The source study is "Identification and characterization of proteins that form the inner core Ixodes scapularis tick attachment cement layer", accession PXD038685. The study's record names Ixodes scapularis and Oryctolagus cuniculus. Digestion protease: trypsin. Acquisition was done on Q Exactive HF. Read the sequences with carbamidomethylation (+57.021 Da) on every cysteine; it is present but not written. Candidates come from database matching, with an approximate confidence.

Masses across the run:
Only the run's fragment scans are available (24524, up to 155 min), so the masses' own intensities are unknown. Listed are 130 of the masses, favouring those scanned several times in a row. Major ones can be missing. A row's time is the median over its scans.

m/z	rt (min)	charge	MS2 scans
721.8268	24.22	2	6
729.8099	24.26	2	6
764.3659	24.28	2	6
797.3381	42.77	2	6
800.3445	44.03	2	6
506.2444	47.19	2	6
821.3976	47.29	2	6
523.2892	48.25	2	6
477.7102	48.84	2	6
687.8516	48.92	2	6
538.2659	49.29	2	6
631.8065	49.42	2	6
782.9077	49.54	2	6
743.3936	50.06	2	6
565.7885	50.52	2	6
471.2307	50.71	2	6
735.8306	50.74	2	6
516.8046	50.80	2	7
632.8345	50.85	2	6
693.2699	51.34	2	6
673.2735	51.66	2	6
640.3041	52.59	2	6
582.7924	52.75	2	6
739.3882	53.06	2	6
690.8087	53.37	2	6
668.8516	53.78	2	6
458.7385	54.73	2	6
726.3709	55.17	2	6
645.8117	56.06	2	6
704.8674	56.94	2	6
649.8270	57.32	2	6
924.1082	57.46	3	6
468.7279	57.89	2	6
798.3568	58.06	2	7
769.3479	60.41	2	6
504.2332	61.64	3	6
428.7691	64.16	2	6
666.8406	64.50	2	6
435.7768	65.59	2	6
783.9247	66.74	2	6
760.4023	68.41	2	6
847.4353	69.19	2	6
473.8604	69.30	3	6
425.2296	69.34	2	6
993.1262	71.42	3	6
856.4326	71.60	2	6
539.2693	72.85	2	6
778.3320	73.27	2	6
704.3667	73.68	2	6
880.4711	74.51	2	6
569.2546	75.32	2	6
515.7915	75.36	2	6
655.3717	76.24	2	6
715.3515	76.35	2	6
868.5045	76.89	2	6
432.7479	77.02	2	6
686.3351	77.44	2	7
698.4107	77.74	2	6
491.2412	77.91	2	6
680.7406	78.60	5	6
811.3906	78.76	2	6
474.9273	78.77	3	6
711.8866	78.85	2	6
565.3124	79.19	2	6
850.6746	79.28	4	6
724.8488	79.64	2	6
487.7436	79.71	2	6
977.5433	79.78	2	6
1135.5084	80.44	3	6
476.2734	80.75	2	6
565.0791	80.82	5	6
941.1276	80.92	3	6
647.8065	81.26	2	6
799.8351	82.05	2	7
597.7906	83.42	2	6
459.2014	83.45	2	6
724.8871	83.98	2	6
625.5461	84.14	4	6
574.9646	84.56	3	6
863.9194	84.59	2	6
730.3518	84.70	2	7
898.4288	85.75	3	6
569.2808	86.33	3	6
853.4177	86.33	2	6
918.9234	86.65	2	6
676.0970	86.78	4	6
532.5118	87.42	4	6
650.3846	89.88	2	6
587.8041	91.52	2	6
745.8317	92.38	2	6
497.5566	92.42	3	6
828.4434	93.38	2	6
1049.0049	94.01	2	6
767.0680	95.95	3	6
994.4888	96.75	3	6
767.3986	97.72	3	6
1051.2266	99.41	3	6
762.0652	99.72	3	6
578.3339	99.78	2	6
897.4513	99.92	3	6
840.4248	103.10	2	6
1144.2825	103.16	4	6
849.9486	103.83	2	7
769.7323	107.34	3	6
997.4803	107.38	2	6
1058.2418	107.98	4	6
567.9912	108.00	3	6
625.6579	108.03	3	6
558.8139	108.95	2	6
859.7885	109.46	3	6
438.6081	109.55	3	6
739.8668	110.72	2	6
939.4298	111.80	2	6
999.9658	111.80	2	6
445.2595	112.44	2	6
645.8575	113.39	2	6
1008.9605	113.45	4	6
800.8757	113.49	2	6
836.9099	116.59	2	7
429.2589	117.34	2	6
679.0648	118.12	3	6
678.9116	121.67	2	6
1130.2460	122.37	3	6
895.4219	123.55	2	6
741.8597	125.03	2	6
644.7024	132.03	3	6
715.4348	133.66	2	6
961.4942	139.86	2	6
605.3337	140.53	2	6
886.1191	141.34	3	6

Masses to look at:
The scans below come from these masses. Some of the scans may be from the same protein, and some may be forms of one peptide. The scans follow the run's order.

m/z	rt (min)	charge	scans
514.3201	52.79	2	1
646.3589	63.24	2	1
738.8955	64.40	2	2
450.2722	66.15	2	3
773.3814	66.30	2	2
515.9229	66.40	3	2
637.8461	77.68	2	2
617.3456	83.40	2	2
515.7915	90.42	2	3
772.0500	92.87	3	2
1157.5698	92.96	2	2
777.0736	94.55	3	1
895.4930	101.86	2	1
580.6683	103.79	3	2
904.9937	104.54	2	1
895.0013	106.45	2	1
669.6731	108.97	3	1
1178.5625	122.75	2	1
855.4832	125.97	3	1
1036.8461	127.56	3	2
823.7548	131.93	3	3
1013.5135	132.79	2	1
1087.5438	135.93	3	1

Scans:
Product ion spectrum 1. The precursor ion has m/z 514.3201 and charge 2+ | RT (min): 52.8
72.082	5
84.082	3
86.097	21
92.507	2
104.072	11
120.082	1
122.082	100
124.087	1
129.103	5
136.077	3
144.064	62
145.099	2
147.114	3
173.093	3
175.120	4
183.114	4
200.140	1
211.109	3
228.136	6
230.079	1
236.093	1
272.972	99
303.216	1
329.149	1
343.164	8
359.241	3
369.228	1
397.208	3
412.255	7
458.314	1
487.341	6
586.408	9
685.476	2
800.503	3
What each peak is:
ion	m/z
y(1)	147.114
y(2)	303.216
y(4)	487.341
y(5)	586.408
y(6)	685.476
y(7)	800.503
b(2)	228.136
b(3)	343.164
y(1)-H2O	129.103
b(2)-NH3	211.109
a(2)	200.140
imm. V	72.082
imm. K-NH3	84.082
imm. L/I	86.097
Peptide call: LNDVVAIRK
Match probability: 99%

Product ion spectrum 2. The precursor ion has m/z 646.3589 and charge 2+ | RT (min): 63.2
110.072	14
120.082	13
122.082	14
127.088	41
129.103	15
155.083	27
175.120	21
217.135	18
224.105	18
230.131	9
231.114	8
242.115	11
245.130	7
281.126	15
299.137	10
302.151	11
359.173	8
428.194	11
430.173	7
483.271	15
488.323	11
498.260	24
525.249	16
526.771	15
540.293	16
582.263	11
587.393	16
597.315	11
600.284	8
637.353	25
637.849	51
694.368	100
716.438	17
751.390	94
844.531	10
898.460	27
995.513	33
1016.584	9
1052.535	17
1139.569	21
What each peak is:
ion	m/z
y(1)	175.120
y(4)	488.323
y(5)	587.393
y(6)	716.438
y(7)	844.531
y(9)	1016.584
b(4)-H2O	430.173
prec-H2O 2+	637.353
prec-NH3 2+	637.849
imm. F	120.082
Peptide call: QFGDKEVTIVR
Match probability: 99%

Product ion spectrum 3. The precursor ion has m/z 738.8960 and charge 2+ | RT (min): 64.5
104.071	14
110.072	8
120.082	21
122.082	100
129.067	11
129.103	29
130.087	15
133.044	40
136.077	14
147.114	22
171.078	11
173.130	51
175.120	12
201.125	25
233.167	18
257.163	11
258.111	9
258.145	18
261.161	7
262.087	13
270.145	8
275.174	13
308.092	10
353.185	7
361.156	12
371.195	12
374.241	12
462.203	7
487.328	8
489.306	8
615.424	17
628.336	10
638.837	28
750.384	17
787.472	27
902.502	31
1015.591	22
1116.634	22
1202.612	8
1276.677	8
What each peak is:
ion	m/z
y(1)	147.114
y(2)	275.174
y(3)	374.241
y(4)	487.328
y(5)	615.424
y(7)	787.472
y(8)	902.502
y(9)	1015.591
y(10)	1116.634
y(11)	1276.677
y(11) 2+	638.837
b(2)	201.125
b(3)	361.156
b(4)	462.203
b(11)	1202.612
y(1)-H2O	129.103
y(1)-NH3	130.087
y(2)-H2O	257.163
y(2)-NH3	258.145
a(2)	173.130
internal CT	262.087
imm. C(cam)	133.044
Peptide call: SLCTLDGDKLVQK
Match probability: 99%

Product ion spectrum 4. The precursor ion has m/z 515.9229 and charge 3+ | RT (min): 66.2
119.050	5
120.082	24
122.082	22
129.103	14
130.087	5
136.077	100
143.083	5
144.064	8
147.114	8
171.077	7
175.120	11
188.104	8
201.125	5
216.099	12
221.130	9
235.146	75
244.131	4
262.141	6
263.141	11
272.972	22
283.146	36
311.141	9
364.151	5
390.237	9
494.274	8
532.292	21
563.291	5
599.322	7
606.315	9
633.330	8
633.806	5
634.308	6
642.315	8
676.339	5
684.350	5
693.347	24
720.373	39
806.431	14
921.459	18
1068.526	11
What each peak is:
ion	m/z
y(1)	147.114
y(2)	262.141
y(9)	1068.526
b(5)	606.315
b(6)	693.347
b(7)	806.431
y(1)-H2O	129.103
y(1)-NH3	130.087
y(2)-H2O	244.131
b(6)-NH3	676.339
b(11)-H2O 2+	633.806
b(11)-NH3 2+	634.308
internal FTD	364.151
imm. F	120.082
imm. Y	136.077
Peptide call: TYNVKSLFTDDDK
Match probability: 85%
Also possible: another sequence or form, 15%

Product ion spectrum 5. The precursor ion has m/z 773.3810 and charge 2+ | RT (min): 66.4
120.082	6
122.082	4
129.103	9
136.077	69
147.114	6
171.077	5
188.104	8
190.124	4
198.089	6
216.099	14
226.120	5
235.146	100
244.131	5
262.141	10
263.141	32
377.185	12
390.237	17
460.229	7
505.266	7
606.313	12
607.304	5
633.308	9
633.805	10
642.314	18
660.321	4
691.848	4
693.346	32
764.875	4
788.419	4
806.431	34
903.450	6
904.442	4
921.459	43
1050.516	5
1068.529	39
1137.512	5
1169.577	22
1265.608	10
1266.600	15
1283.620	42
The same neutral mass as scan 4, at another charge and at about the same time. Recurring here: scan 4's b(5), b(6), b(7), y(1), y(2) and y(9).
What each peak is:
ion	m/z
y(1)	147.114
y(2)	262.141
y(9)	1068.529
b(5)	606.313
b(6)	693.346
b(7)	806.431
b(10)	1169.577
y(1)-H2O	129.103
y(2)-H2O	244.131
y(9)-H2O	1050.516
b(7)-H2O	788.419
b(11)-H2O	1266.600
b(11)-H2O 2+	633.805
prec-NH3 2+	764.875
imm. F	120.082
imm. Y	136.077
Peptide call: TYNVKSLFTDDDK
Match probability: 98%

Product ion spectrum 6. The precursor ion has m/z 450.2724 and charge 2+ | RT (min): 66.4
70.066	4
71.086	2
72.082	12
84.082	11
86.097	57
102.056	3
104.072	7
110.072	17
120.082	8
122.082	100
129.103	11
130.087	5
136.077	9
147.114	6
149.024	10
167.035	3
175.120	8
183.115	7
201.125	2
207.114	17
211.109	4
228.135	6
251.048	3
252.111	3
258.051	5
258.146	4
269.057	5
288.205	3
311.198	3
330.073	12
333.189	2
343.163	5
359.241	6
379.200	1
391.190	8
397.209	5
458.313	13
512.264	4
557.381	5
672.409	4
Compared with scan 1, the neutral mass is about 128.10 Da lighter. Recurring here: scan 1's b(2) and b(3). Moved by the same mass: scan 1's y(2) to 175.120 (y(1) here), y(4) to 359.241 (y(3) here), y(5) to 458.313 (y(4) here), y(6) to 557.381 (y(5) here), y(7) to 672.409 (y(6) here).
What each peak is:
ion	m/z
y(1)	175.120
y(2)	288.205
y(3)	359.241
y(4)	458.313
y(5)	557.381
y(6)	672.409
b(2)	228.135
b(3)	343.163
b(2)-NH3	211.109
imm. V	72.082
imm. L/I	86.097
Peptide call: LNDVVAIR
Match probability: 99%

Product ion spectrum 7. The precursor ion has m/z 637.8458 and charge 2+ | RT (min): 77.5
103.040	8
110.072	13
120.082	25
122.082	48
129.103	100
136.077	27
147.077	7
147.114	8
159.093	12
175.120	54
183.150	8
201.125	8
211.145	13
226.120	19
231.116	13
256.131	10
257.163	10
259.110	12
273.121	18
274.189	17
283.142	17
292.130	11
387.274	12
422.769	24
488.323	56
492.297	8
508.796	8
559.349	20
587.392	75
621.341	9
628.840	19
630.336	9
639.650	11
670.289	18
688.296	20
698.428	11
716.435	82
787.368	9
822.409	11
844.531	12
Compared with scan 2, this peptide measures about 17.03 Da lighter. Recurring here: that scan's y(1), y(4), y(5), y(6) and y(7).
What each peak is:
ion	m/z
y(1)	175.120
y(2)	274.189
y(3)	387.274
y(4)	488.323
y(5)	587.392
y(6)	716.435
y(7)	844.531
y(7) 2+	422.769
y(9) 2+	508.796
b(2)	259.110
b(6)	688.296
b(7)	787.368
y(2)-NH3	257.163
y(6)-H2O	698.428
b(6)-H2O	670.289
a(2)	231.116
prec-H2O 2+	628.840
internal VT	201.125
imm. F	120.082
Peptide call: [-17.0265]-QFGDKEVTIVR
Match probability: 99%

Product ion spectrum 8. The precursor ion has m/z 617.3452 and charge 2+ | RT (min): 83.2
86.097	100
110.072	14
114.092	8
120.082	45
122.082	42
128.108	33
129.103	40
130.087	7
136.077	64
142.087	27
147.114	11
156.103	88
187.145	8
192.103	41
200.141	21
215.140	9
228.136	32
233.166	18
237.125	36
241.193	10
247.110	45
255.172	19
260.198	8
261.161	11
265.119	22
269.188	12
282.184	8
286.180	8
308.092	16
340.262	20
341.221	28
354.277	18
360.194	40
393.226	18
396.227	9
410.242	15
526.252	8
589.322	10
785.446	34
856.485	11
What each peak is:
ion	m/z
y(1)	147.114
y(2)	260.198
y(5)	589.322
y(7)	785.446
y(7) 2+	393.226
y(8)	856.485
b(2)	265.119
y(1)-H2O	129.103
y(1)-NH3	130.087
b(2)-H2O	247.110
b(3)-H2O	360.194
a(2)	237.125
internal LAP	282.184
internal TLA	286.180
internal PVAEE	526.252
imm. L/I	86.097
imm. Y	136.077
Peptide call: YTLAPVAEELK
Match probability: 99%

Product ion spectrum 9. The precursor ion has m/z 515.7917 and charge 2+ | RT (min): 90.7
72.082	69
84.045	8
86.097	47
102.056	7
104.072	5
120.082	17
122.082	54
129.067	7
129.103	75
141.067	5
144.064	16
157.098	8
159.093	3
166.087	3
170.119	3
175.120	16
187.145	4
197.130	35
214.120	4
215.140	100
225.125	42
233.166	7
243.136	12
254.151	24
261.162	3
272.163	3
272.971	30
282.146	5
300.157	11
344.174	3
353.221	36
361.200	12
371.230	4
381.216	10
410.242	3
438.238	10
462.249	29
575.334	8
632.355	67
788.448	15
What each peak is:
ion	m/z
y(1)	175.120
y(2)	361.200
y(3)	462.249
y(4)	575.334
y(5)	632.355
y(7)	788.448
b(2)	243.136
b(3)	300.157
y(2)-NH3	344.174
b(2)-H2O	225.125
b(3)-H2O	282.146
b(4)-H2O	381.216
b(5)-H2O	438.238
a(1)	102.056
a(2)	215.140
a(3)	272.163
internal GV-CO	129.103
internal GV	157.098
internal GVG	214.120
internal VGLT	371.230
imm. V	72.082
imm. E-H2O	84.045
imm. L/I	86.097
imm. W	159.093
Peptide call: ELGVGLTWR
Match probability: 99%

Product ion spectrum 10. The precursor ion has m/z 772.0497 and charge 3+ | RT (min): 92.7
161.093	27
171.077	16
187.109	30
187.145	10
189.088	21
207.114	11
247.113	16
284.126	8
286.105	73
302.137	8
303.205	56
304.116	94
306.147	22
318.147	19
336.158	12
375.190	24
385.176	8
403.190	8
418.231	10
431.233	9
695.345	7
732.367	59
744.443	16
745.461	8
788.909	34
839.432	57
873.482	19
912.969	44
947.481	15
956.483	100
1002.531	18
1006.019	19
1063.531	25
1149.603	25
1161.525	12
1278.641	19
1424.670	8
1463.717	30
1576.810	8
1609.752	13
What each peak is:
ion	m/z
y(3)	303.205
y(4)	418.231
y(7)	744.443
y(8)	873.482
y(9)	1002.531
y(10)	1149.603
y(11)	1278.641
y(13)	1463.717
y(13) 2+	732.367
y(14)	1576.810
y(14) 2+	788.909
y(15) 2+	839.432
y(16) 2+	912.969
y(17) 2+	956.483
y(18) 2+	1006.019
y(19) 2+	1063.531
b(2)	189.088
b(3)	304.116
b(4)	403.190
y(12)-NH3 2+	695.345
y(17)-H2O 2+	947.481
b(2)-H2O	171.077
b(3)-H2O	286.105
b(4)-H2O	385.176
a(2)	161.093
a(4)	375.190
internal VS	187.109
internal SDV-H2O	284.126
internal SDV	302.137
internal SFT-H2O	318.147
internal SFT	336.158
Peptide call: TSDVSFTLGQEFEEGRIDGVK
Match probability: 99%

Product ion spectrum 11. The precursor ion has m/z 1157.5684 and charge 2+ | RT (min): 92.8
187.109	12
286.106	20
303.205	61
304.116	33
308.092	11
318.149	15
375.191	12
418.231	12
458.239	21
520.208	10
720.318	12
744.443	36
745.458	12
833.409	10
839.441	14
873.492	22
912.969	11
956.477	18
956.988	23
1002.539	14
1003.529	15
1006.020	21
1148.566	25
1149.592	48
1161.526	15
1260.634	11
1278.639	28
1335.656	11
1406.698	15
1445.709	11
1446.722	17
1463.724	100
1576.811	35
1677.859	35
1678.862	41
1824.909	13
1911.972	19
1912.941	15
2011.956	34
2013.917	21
Same neutral mass as scan 10, in a different charge state and at about the same time. The peaks in common include that scan's y(10), y(11), y(13), y(14), y(15) 2+, y(16) 2+, y(17) 2+ and y(18) 2+.
What each peak is:
ion	m/z
y(3)	303.205
y(4)	418.231
y(7)	744.443
y(8)	873.492
y(9)	1002.539
y(10)	1149.592
y(11)	1278.639
y(12)	1406.698
y(13)	1463.724
y(14)	1576.811
y(15)	1677.859
y(15) 2+	839.441
y(16)	1824.909
y(16) 2+	912.969
y(17)	1911.972
y(17) 2+	956.477
y(18) 2+	1006.020
b(3)	304.116
b(18)	2011.956
y(11)-H2O	1260.634
y(13)-H2O	1445.709
y(13)-NH3	1446.722
b(3)-H2O	286.106
b(7)-H2O	720.318
b(8)-H2O	833.409
prec-H2O 2+	1148.566
internal VS	187.109
y(15) iso1	1678.862
Peptide call: TSDVSFTLGQEFEEGRIDGVK
Match probability: 99%

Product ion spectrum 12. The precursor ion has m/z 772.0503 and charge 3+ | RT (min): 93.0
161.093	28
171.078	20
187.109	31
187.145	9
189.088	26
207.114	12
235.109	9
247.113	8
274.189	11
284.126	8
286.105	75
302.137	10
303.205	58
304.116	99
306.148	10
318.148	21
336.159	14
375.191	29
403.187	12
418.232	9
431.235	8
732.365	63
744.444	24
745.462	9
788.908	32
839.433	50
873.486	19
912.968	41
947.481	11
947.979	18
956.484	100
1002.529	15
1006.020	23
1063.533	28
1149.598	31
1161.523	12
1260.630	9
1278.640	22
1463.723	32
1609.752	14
Same precursor as scan 10 and at about the same time. Recurring here: scan 10's y(13), y(13) 2+, y(14) 2+, y(15) 2+, y(16) 2+, y(17) 2+, y(18) 2+ and y(19) 2+.
What each peak is:
ion	m/z
y(3)	303.205
y(4)	418.232
y(7)	744.444
y(8)	873.486
y(9)	1002.529
y(10)	1149.598
y(11)	1278.640
y(13)	1463.723
y(13) 2+	732.365
y(14) 2+	788.908
y(15) 2+	839.433
y(16) 2+	912.968
y(17) 2+	956.484
y(18) 2+	1006.020
y(19) 2+	1063.533
b(2)	189.088
b(3)	304.116
b(4)	403.187
y(11)-H2O	1260.630
y(17)-H2O 2+	947.481
y(17)-NH3 2+	947.979
b(2)-H2O	171.078
b(3)-H2O	286.105
a(2)	161.093
a(4)	375.191
internal VS	187.109
internal SF-CO	207.114
internal SF	235.109
internal SDV-H2O	284.126
internal SDV	302.137
internal SFT-H2O	318.148
internal SFT	336.159
Peptide call: TSDVSFTLGQEFEEGRIDGVK
Match probability: 99%

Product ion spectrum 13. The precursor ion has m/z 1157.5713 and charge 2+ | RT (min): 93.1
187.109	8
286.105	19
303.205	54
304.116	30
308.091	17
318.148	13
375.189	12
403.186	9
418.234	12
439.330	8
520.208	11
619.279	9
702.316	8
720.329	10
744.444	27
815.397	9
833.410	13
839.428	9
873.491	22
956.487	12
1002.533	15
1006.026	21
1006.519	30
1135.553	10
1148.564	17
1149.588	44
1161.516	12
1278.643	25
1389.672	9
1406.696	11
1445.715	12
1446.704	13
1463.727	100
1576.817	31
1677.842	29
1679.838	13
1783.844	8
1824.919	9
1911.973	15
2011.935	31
The same neutral mass as scan 10, at another charge and at about the same time. Recurring here: scan 10's y(9), y(10), y(11), y(13), y(14), y(15) 2+, y(17) 2+ and y(18) 2+.
What each peak is:
ion	m/z
y(3)	303.205
y(4)	418.234
y(7)	744.444
y(8)	873.491
y(9)	1002.533
y(10)	1149.588
y(11)	1278.643
y(12)	1406.696
y(13)	1463.727
y(14)	1576.817
y(15)	1677.842
y(15) 2+	839.428
y(16)	1824.919
y(17)	1911.973
y(17) 2+	956.487
y(18) 2+	1006.026
b(3)	304.116
b(4)	403.186
b(16)	1783.844
b(18)	2011.935
y(12)-NH3	1389.672
y(13)-H2O	1445.715
y(13)-NH3	1446.704
b(3)-H2O	286.105
b(6)-H2O	619.279
b(7)-H2O	720.329
b(8)-H2O	833.410
a(4)	375.189
prec-H2O 2+	1148.564
internal VS	187.109
Peptide call: TSDVSFTLGQEFEEGRIDGVK
Match probability: 99%

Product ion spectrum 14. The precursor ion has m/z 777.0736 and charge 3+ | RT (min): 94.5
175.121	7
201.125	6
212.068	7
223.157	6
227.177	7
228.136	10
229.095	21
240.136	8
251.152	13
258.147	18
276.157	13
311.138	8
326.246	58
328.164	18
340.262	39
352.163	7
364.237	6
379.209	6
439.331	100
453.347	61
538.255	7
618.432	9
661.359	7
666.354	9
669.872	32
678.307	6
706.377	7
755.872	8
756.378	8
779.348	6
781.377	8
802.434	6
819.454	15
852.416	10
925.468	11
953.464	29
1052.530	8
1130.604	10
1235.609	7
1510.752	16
What each peak is:
ion	m/z
y(2)	276.157
y(4)	538.255
y(5)	666.354
y(6)	781.377
y(7)	852.416
y(8)	953.464
y(9)	1052.530
y(13)	1510.752
b(2)	229.095
b(3)	328.164
b(7)	819.454
b(10)	1130.604
y(2)-H2O	258.147
b(2)-NH3	212.068
b(3)-NH3	311.138
b(7)-NH3	802.434
internal IHL	364.237
internal QIH	379.209
Peptide call: NNVQIHLPVDFVTADKFDEK
Match probability: 99%

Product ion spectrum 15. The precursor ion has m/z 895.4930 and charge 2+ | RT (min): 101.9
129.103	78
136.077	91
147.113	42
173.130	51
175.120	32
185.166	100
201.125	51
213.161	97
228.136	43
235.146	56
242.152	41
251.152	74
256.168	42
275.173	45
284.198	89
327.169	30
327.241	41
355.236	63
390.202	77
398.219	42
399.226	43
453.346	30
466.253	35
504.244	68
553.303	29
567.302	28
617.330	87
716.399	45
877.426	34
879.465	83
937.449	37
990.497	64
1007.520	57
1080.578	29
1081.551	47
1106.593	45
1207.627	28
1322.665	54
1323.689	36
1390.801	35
What each peak is:
ion	m/z
y(1)	147.113
y(3)	275.173
y(4)	390.202
y(5)	504.244
y(6)	617.330
y(7)	716.399
y(8)	879.465
y(9)	1007.520
y(10)	1106.593
y(12)	1322.665
b(2)	213.161
b(3)	284.198
b(4)	355.236
y(1)-H2O	129.103
y(2)-NH3	201.125
y(9)-NH3	990.497
a(2)	185.166
a(4)	327.241
internal VQ	228.136
internal VAA	242.152
internal AAL	256.168
imm. Y	136.077
Peptide call: IVAALDTVQYVLNN[+0.9840]GAK
Match probability: 99%

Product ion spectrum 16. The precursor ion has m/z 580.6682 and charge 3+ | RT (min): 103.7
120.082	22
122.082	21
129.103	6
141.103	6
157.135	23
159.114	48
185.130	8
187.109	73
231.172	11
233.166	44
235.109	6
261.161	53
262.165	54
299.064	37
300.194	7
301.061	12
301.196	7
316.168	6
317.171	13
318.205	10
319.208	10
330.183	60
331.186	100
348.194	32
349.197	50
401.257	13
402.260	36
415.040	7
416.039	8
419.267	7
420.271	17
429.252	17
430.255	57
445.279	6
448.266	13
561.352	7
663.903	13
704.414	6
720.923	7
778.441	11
What each peak is:
ion	m/z
y(5)	445.279
y(13) 2+	663.903
y(14) 2+	720.923
y(15) 2+	778.441
b(2)	185.130
y(1)-H2O	129.103
a(2)	157.135
imm. F	120.082
Peptide call: ALDNPSRPFLAILGGAK
Match probability: 90%

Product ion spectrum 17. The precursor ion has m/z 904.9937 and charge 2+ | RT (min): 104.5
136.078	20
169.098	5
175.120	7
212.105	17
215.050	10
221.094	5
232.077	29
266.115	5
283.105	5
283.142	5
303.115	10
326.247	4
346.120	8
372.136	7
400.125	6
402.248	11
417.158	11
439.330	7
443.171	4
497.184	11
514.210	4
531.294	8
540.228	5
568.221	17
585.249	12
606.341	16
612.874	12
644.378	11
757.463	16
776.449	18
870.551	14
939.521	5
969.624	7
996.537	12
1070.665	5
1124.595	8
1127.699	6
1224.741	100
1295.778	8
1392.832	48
What each peak is:
ion	m/z
y(1)	175.120
y(3)	402.248
y(4)	531.294
y(5)	644.378
y(6)	757.463
y(7)	870.551
y(8)	969.624
y(9)	1070.665
y(11)	1224.741
y(11) 2+	612.874
y(12)	1295.778
y(13)	1392.832
b(2)	232.077
b(3)	303.115
b(4)	417.158
b(5)	514.210
b(6)	585.249
b(5)-NH3	497.184
b(6)-NH3	568.221
internal PA	169.098
internal NP	212.105
internal ANP	283.142
internal VIL	326.247
internal CAN	346.120
internal VILL	439.330
internal CANP	443.171
Peptide call: ACANPAPGTVILLENLR
Match probability: 99%

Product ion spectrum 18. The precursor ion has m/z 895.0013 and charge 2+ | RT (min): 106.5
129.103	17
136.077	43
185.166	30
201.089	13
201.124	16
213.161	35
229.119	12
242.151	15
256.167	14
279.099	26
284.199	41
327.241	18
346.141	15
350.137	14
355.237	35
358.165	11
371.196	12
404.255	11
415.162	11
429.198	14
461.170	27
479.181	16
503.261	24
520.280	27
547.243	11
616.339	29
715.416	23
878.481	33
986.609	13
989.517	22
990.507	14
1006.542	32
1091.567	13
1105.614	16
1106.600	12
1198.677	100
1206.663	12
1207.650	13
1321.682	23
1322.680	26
Compared with scan 15, this peptide measures about 0.98 Da lighter. Recurring here: scan 15's b(2), b(3) and b(4). Shifted by that mass: that scan's y(5) to 503.261, y(6) to 616.339, y(7) to 715.416, y(8) to 878.481, y(9) to 1006.542.
What each peak is:
ion	m/z
y(5)	503.261
y(6)	616.339
y(7)	715.416
y(8)	878.481
y(9)	1006.542
y(10)	1105.614
y(11)	1206.663
y(12)	1321.682
b(2)	213.161
b(3)	284.199
b(4)	355.237
y(1)-H2O	129.103
y(2)-NH3	201.124
y(9)-NH3	989.517
a(2)	185.166
a(4)	327.241
internal LD	229.119
internal VAA	242.151
internal AAL	256.167
internal AALD	371.196
imm. Y	136.077
y(12) iso1	1322.680
Peptide call: IVAALDTVQYVLNNGAK
Match probability: 99%

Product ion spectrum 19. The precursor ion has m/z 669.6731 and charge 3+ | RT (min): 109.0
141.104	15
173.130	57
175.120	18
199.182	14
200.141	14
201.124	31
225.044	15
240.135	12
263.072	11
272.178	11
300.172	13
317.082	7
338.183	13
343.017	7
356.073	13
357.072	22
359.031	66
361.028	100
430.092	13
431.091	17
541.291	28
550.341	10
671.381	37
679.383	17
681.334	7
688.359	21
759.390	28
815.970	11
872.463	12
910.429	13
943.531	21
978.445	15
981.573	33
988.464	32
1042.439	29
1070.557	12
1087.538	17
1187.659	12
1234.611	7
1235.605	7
What each peak is:
ion	m/z
y(1)	175.120
y(5)	541.291
y(6)	688.359
y(7)	759.390
y(9)	988.464
y(10)	1087.538
y(11)	1234.611
b(2)	201.124
a(2)	173.130
y(11) iso1	1235.605
Peptide call: SLTSLGDVFVNDAFGTAHR
Match probability: 90%

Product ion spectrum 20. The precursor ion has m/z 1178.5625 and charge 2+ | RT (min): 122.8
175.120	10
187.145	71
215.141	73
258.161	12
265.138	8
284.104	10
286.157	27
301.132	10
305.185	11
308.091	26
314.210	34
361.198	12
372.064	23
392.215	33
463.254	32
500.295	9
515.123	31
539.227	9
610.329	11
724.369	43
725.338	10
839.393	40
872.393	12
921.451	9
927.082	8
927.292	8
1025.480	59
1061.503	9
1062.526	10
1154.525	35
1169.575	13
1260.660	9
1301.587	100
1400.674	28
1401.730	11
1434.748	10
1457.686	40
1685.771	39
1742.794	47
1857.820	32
What each peak is:
ion	m/z
y(3)	305.185
y(4)	392.215
y(5)	463.254
y(6)	610.329
y(7)	724.369
y(8)	839.393
y(9)	1025.480
y(10)	1154.525
y(11)	1301.587
y(12)	1400.674
y(13)	1457.686
y(15)	1685.771
y(16)	1742.794
b(2)	215.141
b(3)	314.210
b(4)	500.295
a(2)	187.145
prec-H2O 2+	1169.575
internal VW-CO	258.161
internal VW	286.157
internal WN	301.132
Peptide call: TIVWNGPMGVFEWDNFASGTK
Match probability: 99%

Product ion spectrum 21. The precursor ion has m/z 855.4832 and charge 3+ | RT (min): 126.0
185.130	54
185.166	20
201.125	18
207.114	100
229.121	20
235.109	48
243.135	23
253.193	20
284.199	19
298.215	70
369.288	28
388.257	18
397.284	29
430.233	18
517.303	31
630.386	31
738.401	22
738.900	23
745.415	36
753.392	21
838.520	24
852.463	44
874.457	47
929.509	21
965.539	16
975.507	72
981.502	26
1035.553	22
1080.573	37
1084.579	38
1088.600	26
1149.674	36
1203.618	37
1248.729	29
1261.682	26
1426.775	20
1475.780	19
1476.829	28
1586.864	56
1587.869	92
What each peak is:
ion	m/z
y(3)	388.257
y(4)	517.303
y(5)	630.386
y(6)	745.415
y(7)	874.457
y(8)	975.507
y(9)	1088.600
y(10)	1203.618
y(19) 2+	1084.579
b(2)	185.130
b(3)	298.215
b(4)	397.284
b(8)	838.520
b(11)	1149.674
b(12)	1248.729
b(20)-NH3 2+	1080.573
a(4)	369.288
internal VE-CO	201.125
internal VE	229.121
internal LE	243.135
internal ALV	284.199
Peptide call: LALVVEGRPDVVLDLTEDLEQLK
Match probability: 99%

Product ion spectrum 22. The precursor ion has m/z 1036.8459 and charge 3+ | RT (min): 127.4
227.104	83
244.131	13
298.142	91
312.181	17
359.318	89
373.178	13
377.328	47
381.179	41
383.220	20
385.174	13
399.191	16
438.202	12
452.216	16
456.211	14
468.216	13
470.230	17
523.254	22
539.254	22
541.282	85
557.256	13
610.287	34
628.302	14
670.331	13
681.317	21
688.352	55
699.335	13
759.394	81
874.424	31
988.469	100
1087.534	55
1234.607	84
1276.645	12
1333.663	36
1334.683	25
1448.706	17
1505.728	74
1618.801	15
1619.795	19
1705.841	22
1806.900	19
Relative to scan 19, the neutral mass is about 1101.52 Da heavier. Recurring here: scan 19's y(5), y(6), y(7), y(9), y(10) and y(11).
What each peak is:
ion	m/z
y(2)	312.181
y(3)	383.220
y(5)	541.282
y(6)	688.352
y(7)	759.394
y(8)	874.424
y(9)	988.469
y(10)	1087.534
y(11)	1234.607
y(12)	1333.663
y(13)	1448.706
y(14)	1505.728
y(15)	1618.801
y(16)	1705.841
y(17)	1806.900
y(24) 2+	1276.645
b(4)	385.174
b(5)	456.211
b(6)	557.256
b(7)	628.302
b(8)	699.335
b(5)-H2O	438.202
b(6)-H2O	539.254
b(7)-H2O	610.287
b(8)-H2O	681.317
internal PE	227.104
internal ATA	244.131
internal PEA	298.142
internal PEAT	399.191
internal PEATA	470.230
y(15) iso1	1619.795
Peptide call: ASPEATAAFQQSLTSLGDVFVNDAFGTAHR
Match probability: 99%

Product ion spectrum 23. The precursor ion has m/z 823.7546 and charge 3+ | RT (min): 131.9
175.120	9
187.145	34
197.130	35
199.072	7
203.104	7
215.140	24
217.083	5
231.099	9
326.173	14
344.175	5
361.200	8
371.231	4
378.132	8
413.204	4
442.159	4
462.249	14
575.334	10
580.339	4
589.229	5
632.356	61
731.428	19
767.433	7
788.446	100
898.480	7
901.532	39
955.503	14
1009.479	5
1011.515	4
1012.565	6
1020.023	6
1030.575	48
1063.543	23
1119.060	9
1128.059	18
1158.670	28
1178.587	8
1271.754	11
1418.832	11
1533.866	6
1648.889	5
Relative to scan 9, the neutral mass is about 1438.67 Da heavier. The peaks in common include scan 9's y(1), y(2), y(3), y(4), y(5) and y(7).
What each peak is:
ion	m/z
y(1)	175.120
y(2)	361.200
y(3)	462.249
y(4)	575.334
y(5)	632.356
y(6)	731.428
y(7)	788.446
y(8)	901.532
y(9)	1030.575
y(10)	1158.670
y(11)	1271.754
y(12)	1418.832
y(13)	1533.866
y(13) 2+	767.433
y(14)	1648.889
y(15) 2+	898.480
y(16) 2+	955.503
y(17) 2+	1020.023
y(18) 2+	1063.543
y(19) 2+	1128.059
y(20) 2+	1178.587
b(2)	215.140
y(2)-NH3	344.175
y(9)-H2O	1012.565
y(17)-NH3 2+	1011.515
y(19)-H2O 2+	1119.060
b(2)-H2O	197.130
b(3)-H2O	326.173
b(4)-H2O	413.204
a(2)	187.145
internal ES-H2O	199.072
internal TE-CO	203.104
internal ES	217.083
internal TE	231.099
internal LKE	371.231
internal FDD	378.132
Peptide call: LTESENFDDFLKELGVGLTWR
Match probability: 99%

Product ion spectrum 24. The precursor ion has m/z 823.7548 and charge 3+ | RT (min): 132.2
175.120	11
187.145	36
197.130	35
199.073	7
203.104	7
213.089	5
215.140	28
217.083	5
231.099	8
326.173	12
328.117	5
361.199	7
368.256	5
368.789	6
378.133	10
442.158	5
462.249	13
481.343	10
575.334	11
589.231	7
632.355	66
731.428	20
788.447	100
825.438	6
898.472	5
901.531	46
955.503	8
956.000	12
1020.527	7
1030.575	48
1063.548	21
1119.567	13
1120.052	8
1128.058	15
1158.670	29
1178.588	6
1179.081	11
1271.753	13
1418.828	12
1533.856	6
Same precursor as scan 23 and at about the same time. The peaks in common include that scan's y(11), y(12), y(13), y(15) 2+, y(16) 2+, y(18) 2+, y(19) 2+ and y(20) 2+.
What each peak is:
ion	m/z
y(1)	175.120
y(2)	361.199
y(3)	462.249
y(4)	575.334
y(5)	632.355
y(6)	731.428
y(7)	788.447
y(8)	901.531
y(9)	1030.575
y(10)	1158.670
y(11)	1271.753
y(12)	1418.828
y(13)	1533.856
y(15) 2+	898.472
y(16) 2+	955.503
y(18) 2+	1063.548
y(19) 2+	1128.058
y(20) 2+	1178.588
b(2)	215.140
b(2)-H2O	197.130
b(3)-H2O	326.173
a(2)	187.145
internal ES-H2O	199.073
internal TE-CO	203.104
internal TE-H2O	213.089
internal ES	217.083
internal TE	231.099
internal FDD	378.133
y(16) 2+ iso1	956.000
y(20) 2+ iso1	1179.081
Peptide call: LTESENFDDFLKELGVGLTWR
Match probability: 99%

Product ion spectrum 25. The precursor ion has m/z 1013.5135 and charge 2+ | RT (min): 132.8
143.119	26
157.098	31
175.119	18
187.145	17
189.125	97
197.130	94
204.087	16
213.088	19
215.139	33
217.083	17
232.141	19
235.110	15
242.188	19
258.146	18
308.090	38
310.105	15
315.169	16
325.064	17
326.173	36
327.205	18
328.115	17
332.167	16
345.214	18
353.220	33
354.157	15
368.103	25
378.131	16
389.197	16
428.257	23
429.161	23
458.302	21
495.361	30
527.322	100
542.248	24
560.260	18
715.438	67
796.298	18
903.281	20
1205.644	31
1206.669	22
Relative to scan 23, this peptide measures about 443.23 Da lighter. The peaks in common include scan 23's b(2). Shifted by that mass: scan 23's y(5) to 189.125 (y(2) here), y(7) to 345.214 (y(4) here), y(8) to 458.302 (y(5) here), y(10) to 715.438 (y(7) here), y(14) to 1205.644 (y(11) here).
What each peak is:
ion	m/z
y(2)	189.125
y(4)	345.214
y(5)	458.302
y(7)	715.438
y(11)	1205.644
b(2)	215.139
b(5)	560.260
y(4)-H2O	327.205
b(2)-H2O	197.130
b(3)-H2O	326.173
b(5)-H2O	542.248
a(2)	187.145
internal GV	157.098
internal ES	217.083
internal LK	242.188
internal KE	258.146
internal FDD	378.131
Peptide call: LTESENFDDFLKELGVGL
Match probability: 90%

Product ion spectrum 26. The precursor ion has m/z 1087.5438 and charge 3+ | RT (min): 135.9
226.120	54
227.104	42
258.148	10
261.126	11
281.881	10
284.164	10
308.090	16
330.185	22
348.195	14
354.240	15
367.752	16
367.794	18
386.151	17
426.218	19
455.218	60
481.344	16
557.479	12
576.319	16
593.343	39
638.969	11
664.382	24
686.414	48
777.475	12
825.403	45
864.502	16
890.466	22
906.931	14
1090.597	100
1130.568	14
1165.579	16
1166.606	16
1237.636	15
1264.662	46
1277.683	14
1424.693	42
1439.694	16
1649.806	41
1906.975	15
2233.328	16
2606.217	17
What each peak is:
ion	m/z
y(5)	593.343
y(6)	664.382
y(7)	777.475
y(8)	864.502
y(10)	1090.597
y(12)	1264.662
y(13)	1424.693
y(15)	1649.806
y(15) 2+	825.403
y(16) 2+	906.931
b(3)	348.195
y(5)-NH3	576.319
b(3)-H2O	330.185
internal PQ	226.120
internal PE	227.104
internal YP	261.126
internal PQC	386.151
Peptide call: ISFLLDFPETWVYPQCSSPESLAGTFLR
Match probability: 90%

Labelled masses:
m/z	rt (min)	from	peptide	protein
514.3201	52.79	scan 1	LNDVVAIRK	Fatty acid-binding protein (B7QMW0)
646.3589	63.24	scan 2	QFGDKEVTIVR	Fatty acid-binding protein (B7QMW0)
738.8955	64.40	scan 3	SLCTLDGDKLVQK	Fatty acid-binding protein (B7QMW0)
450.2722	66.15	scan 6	LNDVVAIR	Fatty acid-binding protein (B7QMW0)
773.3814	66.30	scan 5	TYNVKSLFTDDDK	Rho GDP-dissociation inhibitor 3 (B7Q1I8)
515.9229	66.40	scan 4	TYNVKSLFTDDDK	Rho GDP-dissociation inhibitor 3 (B7Q1I8)
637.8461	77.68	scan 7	[-17.0265]-QFGDKEVTIVR	Fatty acid-binding protein (B7QMW0)
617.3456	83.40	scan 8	YTLAPVAEELK	Phosphoglycerate kinase (B7P585)
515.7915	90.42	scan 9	ELGVGLTWR	Fatty acid-binding protein (B7QMW0)
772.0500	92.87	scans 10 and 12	TSDVSFTLGQEFEEGRIDGVK	Fatty acid-binding protein (B7QMW0)
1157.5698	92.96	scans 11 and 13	TSDVSFTLGQEFEEGRIDGVK	Fatty acid-binding protein (B7QMW0)
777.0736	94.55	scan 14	NNVQIHLPVDFVTADKFDEK	Phosphoglycerate kinase (B7P585)
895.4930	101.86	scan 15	IVAALDTVQYVLNN[+0.9840]GAK	Phosphoglycerate kinase (B7P585)
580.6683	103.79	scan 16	ALDNPSRPFLAILGGAK	Phosphoglycerate kinase (B7P585)
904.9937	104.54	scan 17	ACANPAPGTVILLENLR	Phosphoglycerate kinase (B7P585)
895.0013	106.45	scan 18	IVAALDTVQYVLNNGAK	Phosphoglycerate kinase (B7P585)
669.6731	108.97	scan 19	SLTSLGDVFVNDAFGTAHR	Phosphoglycerate kinase (B7P585)
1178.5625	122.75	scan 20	TIVWNGPMGVFEWDNFASGTK	Phosphoglycerate kinase (B7P585)
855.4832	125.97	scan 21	LALVVEGRPDVVLDLTEDLEQLK	Rho GDP-dissociation inhibitor 3 (B7Q1I8)
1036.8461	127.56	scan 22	ASPEATAAFQQSLTSLGDVFVNDAFGTAHR	Phosphoglycerate kinase (B7P585)
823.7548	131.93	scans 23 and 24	LTESENFDDFLKELGVGLTWR	Fatty acid-binding protein (B7QMW0)
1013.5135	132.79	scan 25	LTESENFDDFLKELGVGL	Fatty acid-binding protein (B7QMW0)
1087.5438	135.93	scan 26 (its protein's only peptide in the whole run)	ISFLLDFPETWVYPQCSSPESLAGTFLR	Leucine-rich transmembrane protein, putative (B7Q7T6) (rests on one peptide)

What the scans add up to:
- Scans 1, 2, 3, 6, 7, 9, 10, 11, 12, 13, 23, 24 and 25: 8 peptides of Fatty acid-binding protein (8043635, B7QMW0). These scans cover residues 11-31, 60-80, 83-106 and 119-127 of its 132 residues.
- Scans 4, 5 and 21: 2 peptides of Rho GDP-dissociation inhibitor 3 (IscW_ISCW020878, B7Q1I8). These scans cover residues 78-100 and 176-188 of its 206 residues.
- Scans 8, 14, 15, 16, 17, 18, 19, 20 and 22: 8 peptides of Phosphoglycerate kinase (IscW_ISCW015616, B7P585). These scans cover residues 39-55, 74-84, 105-121, 140-169, 198-214, 274-293 and 331-351 of its 415 residues.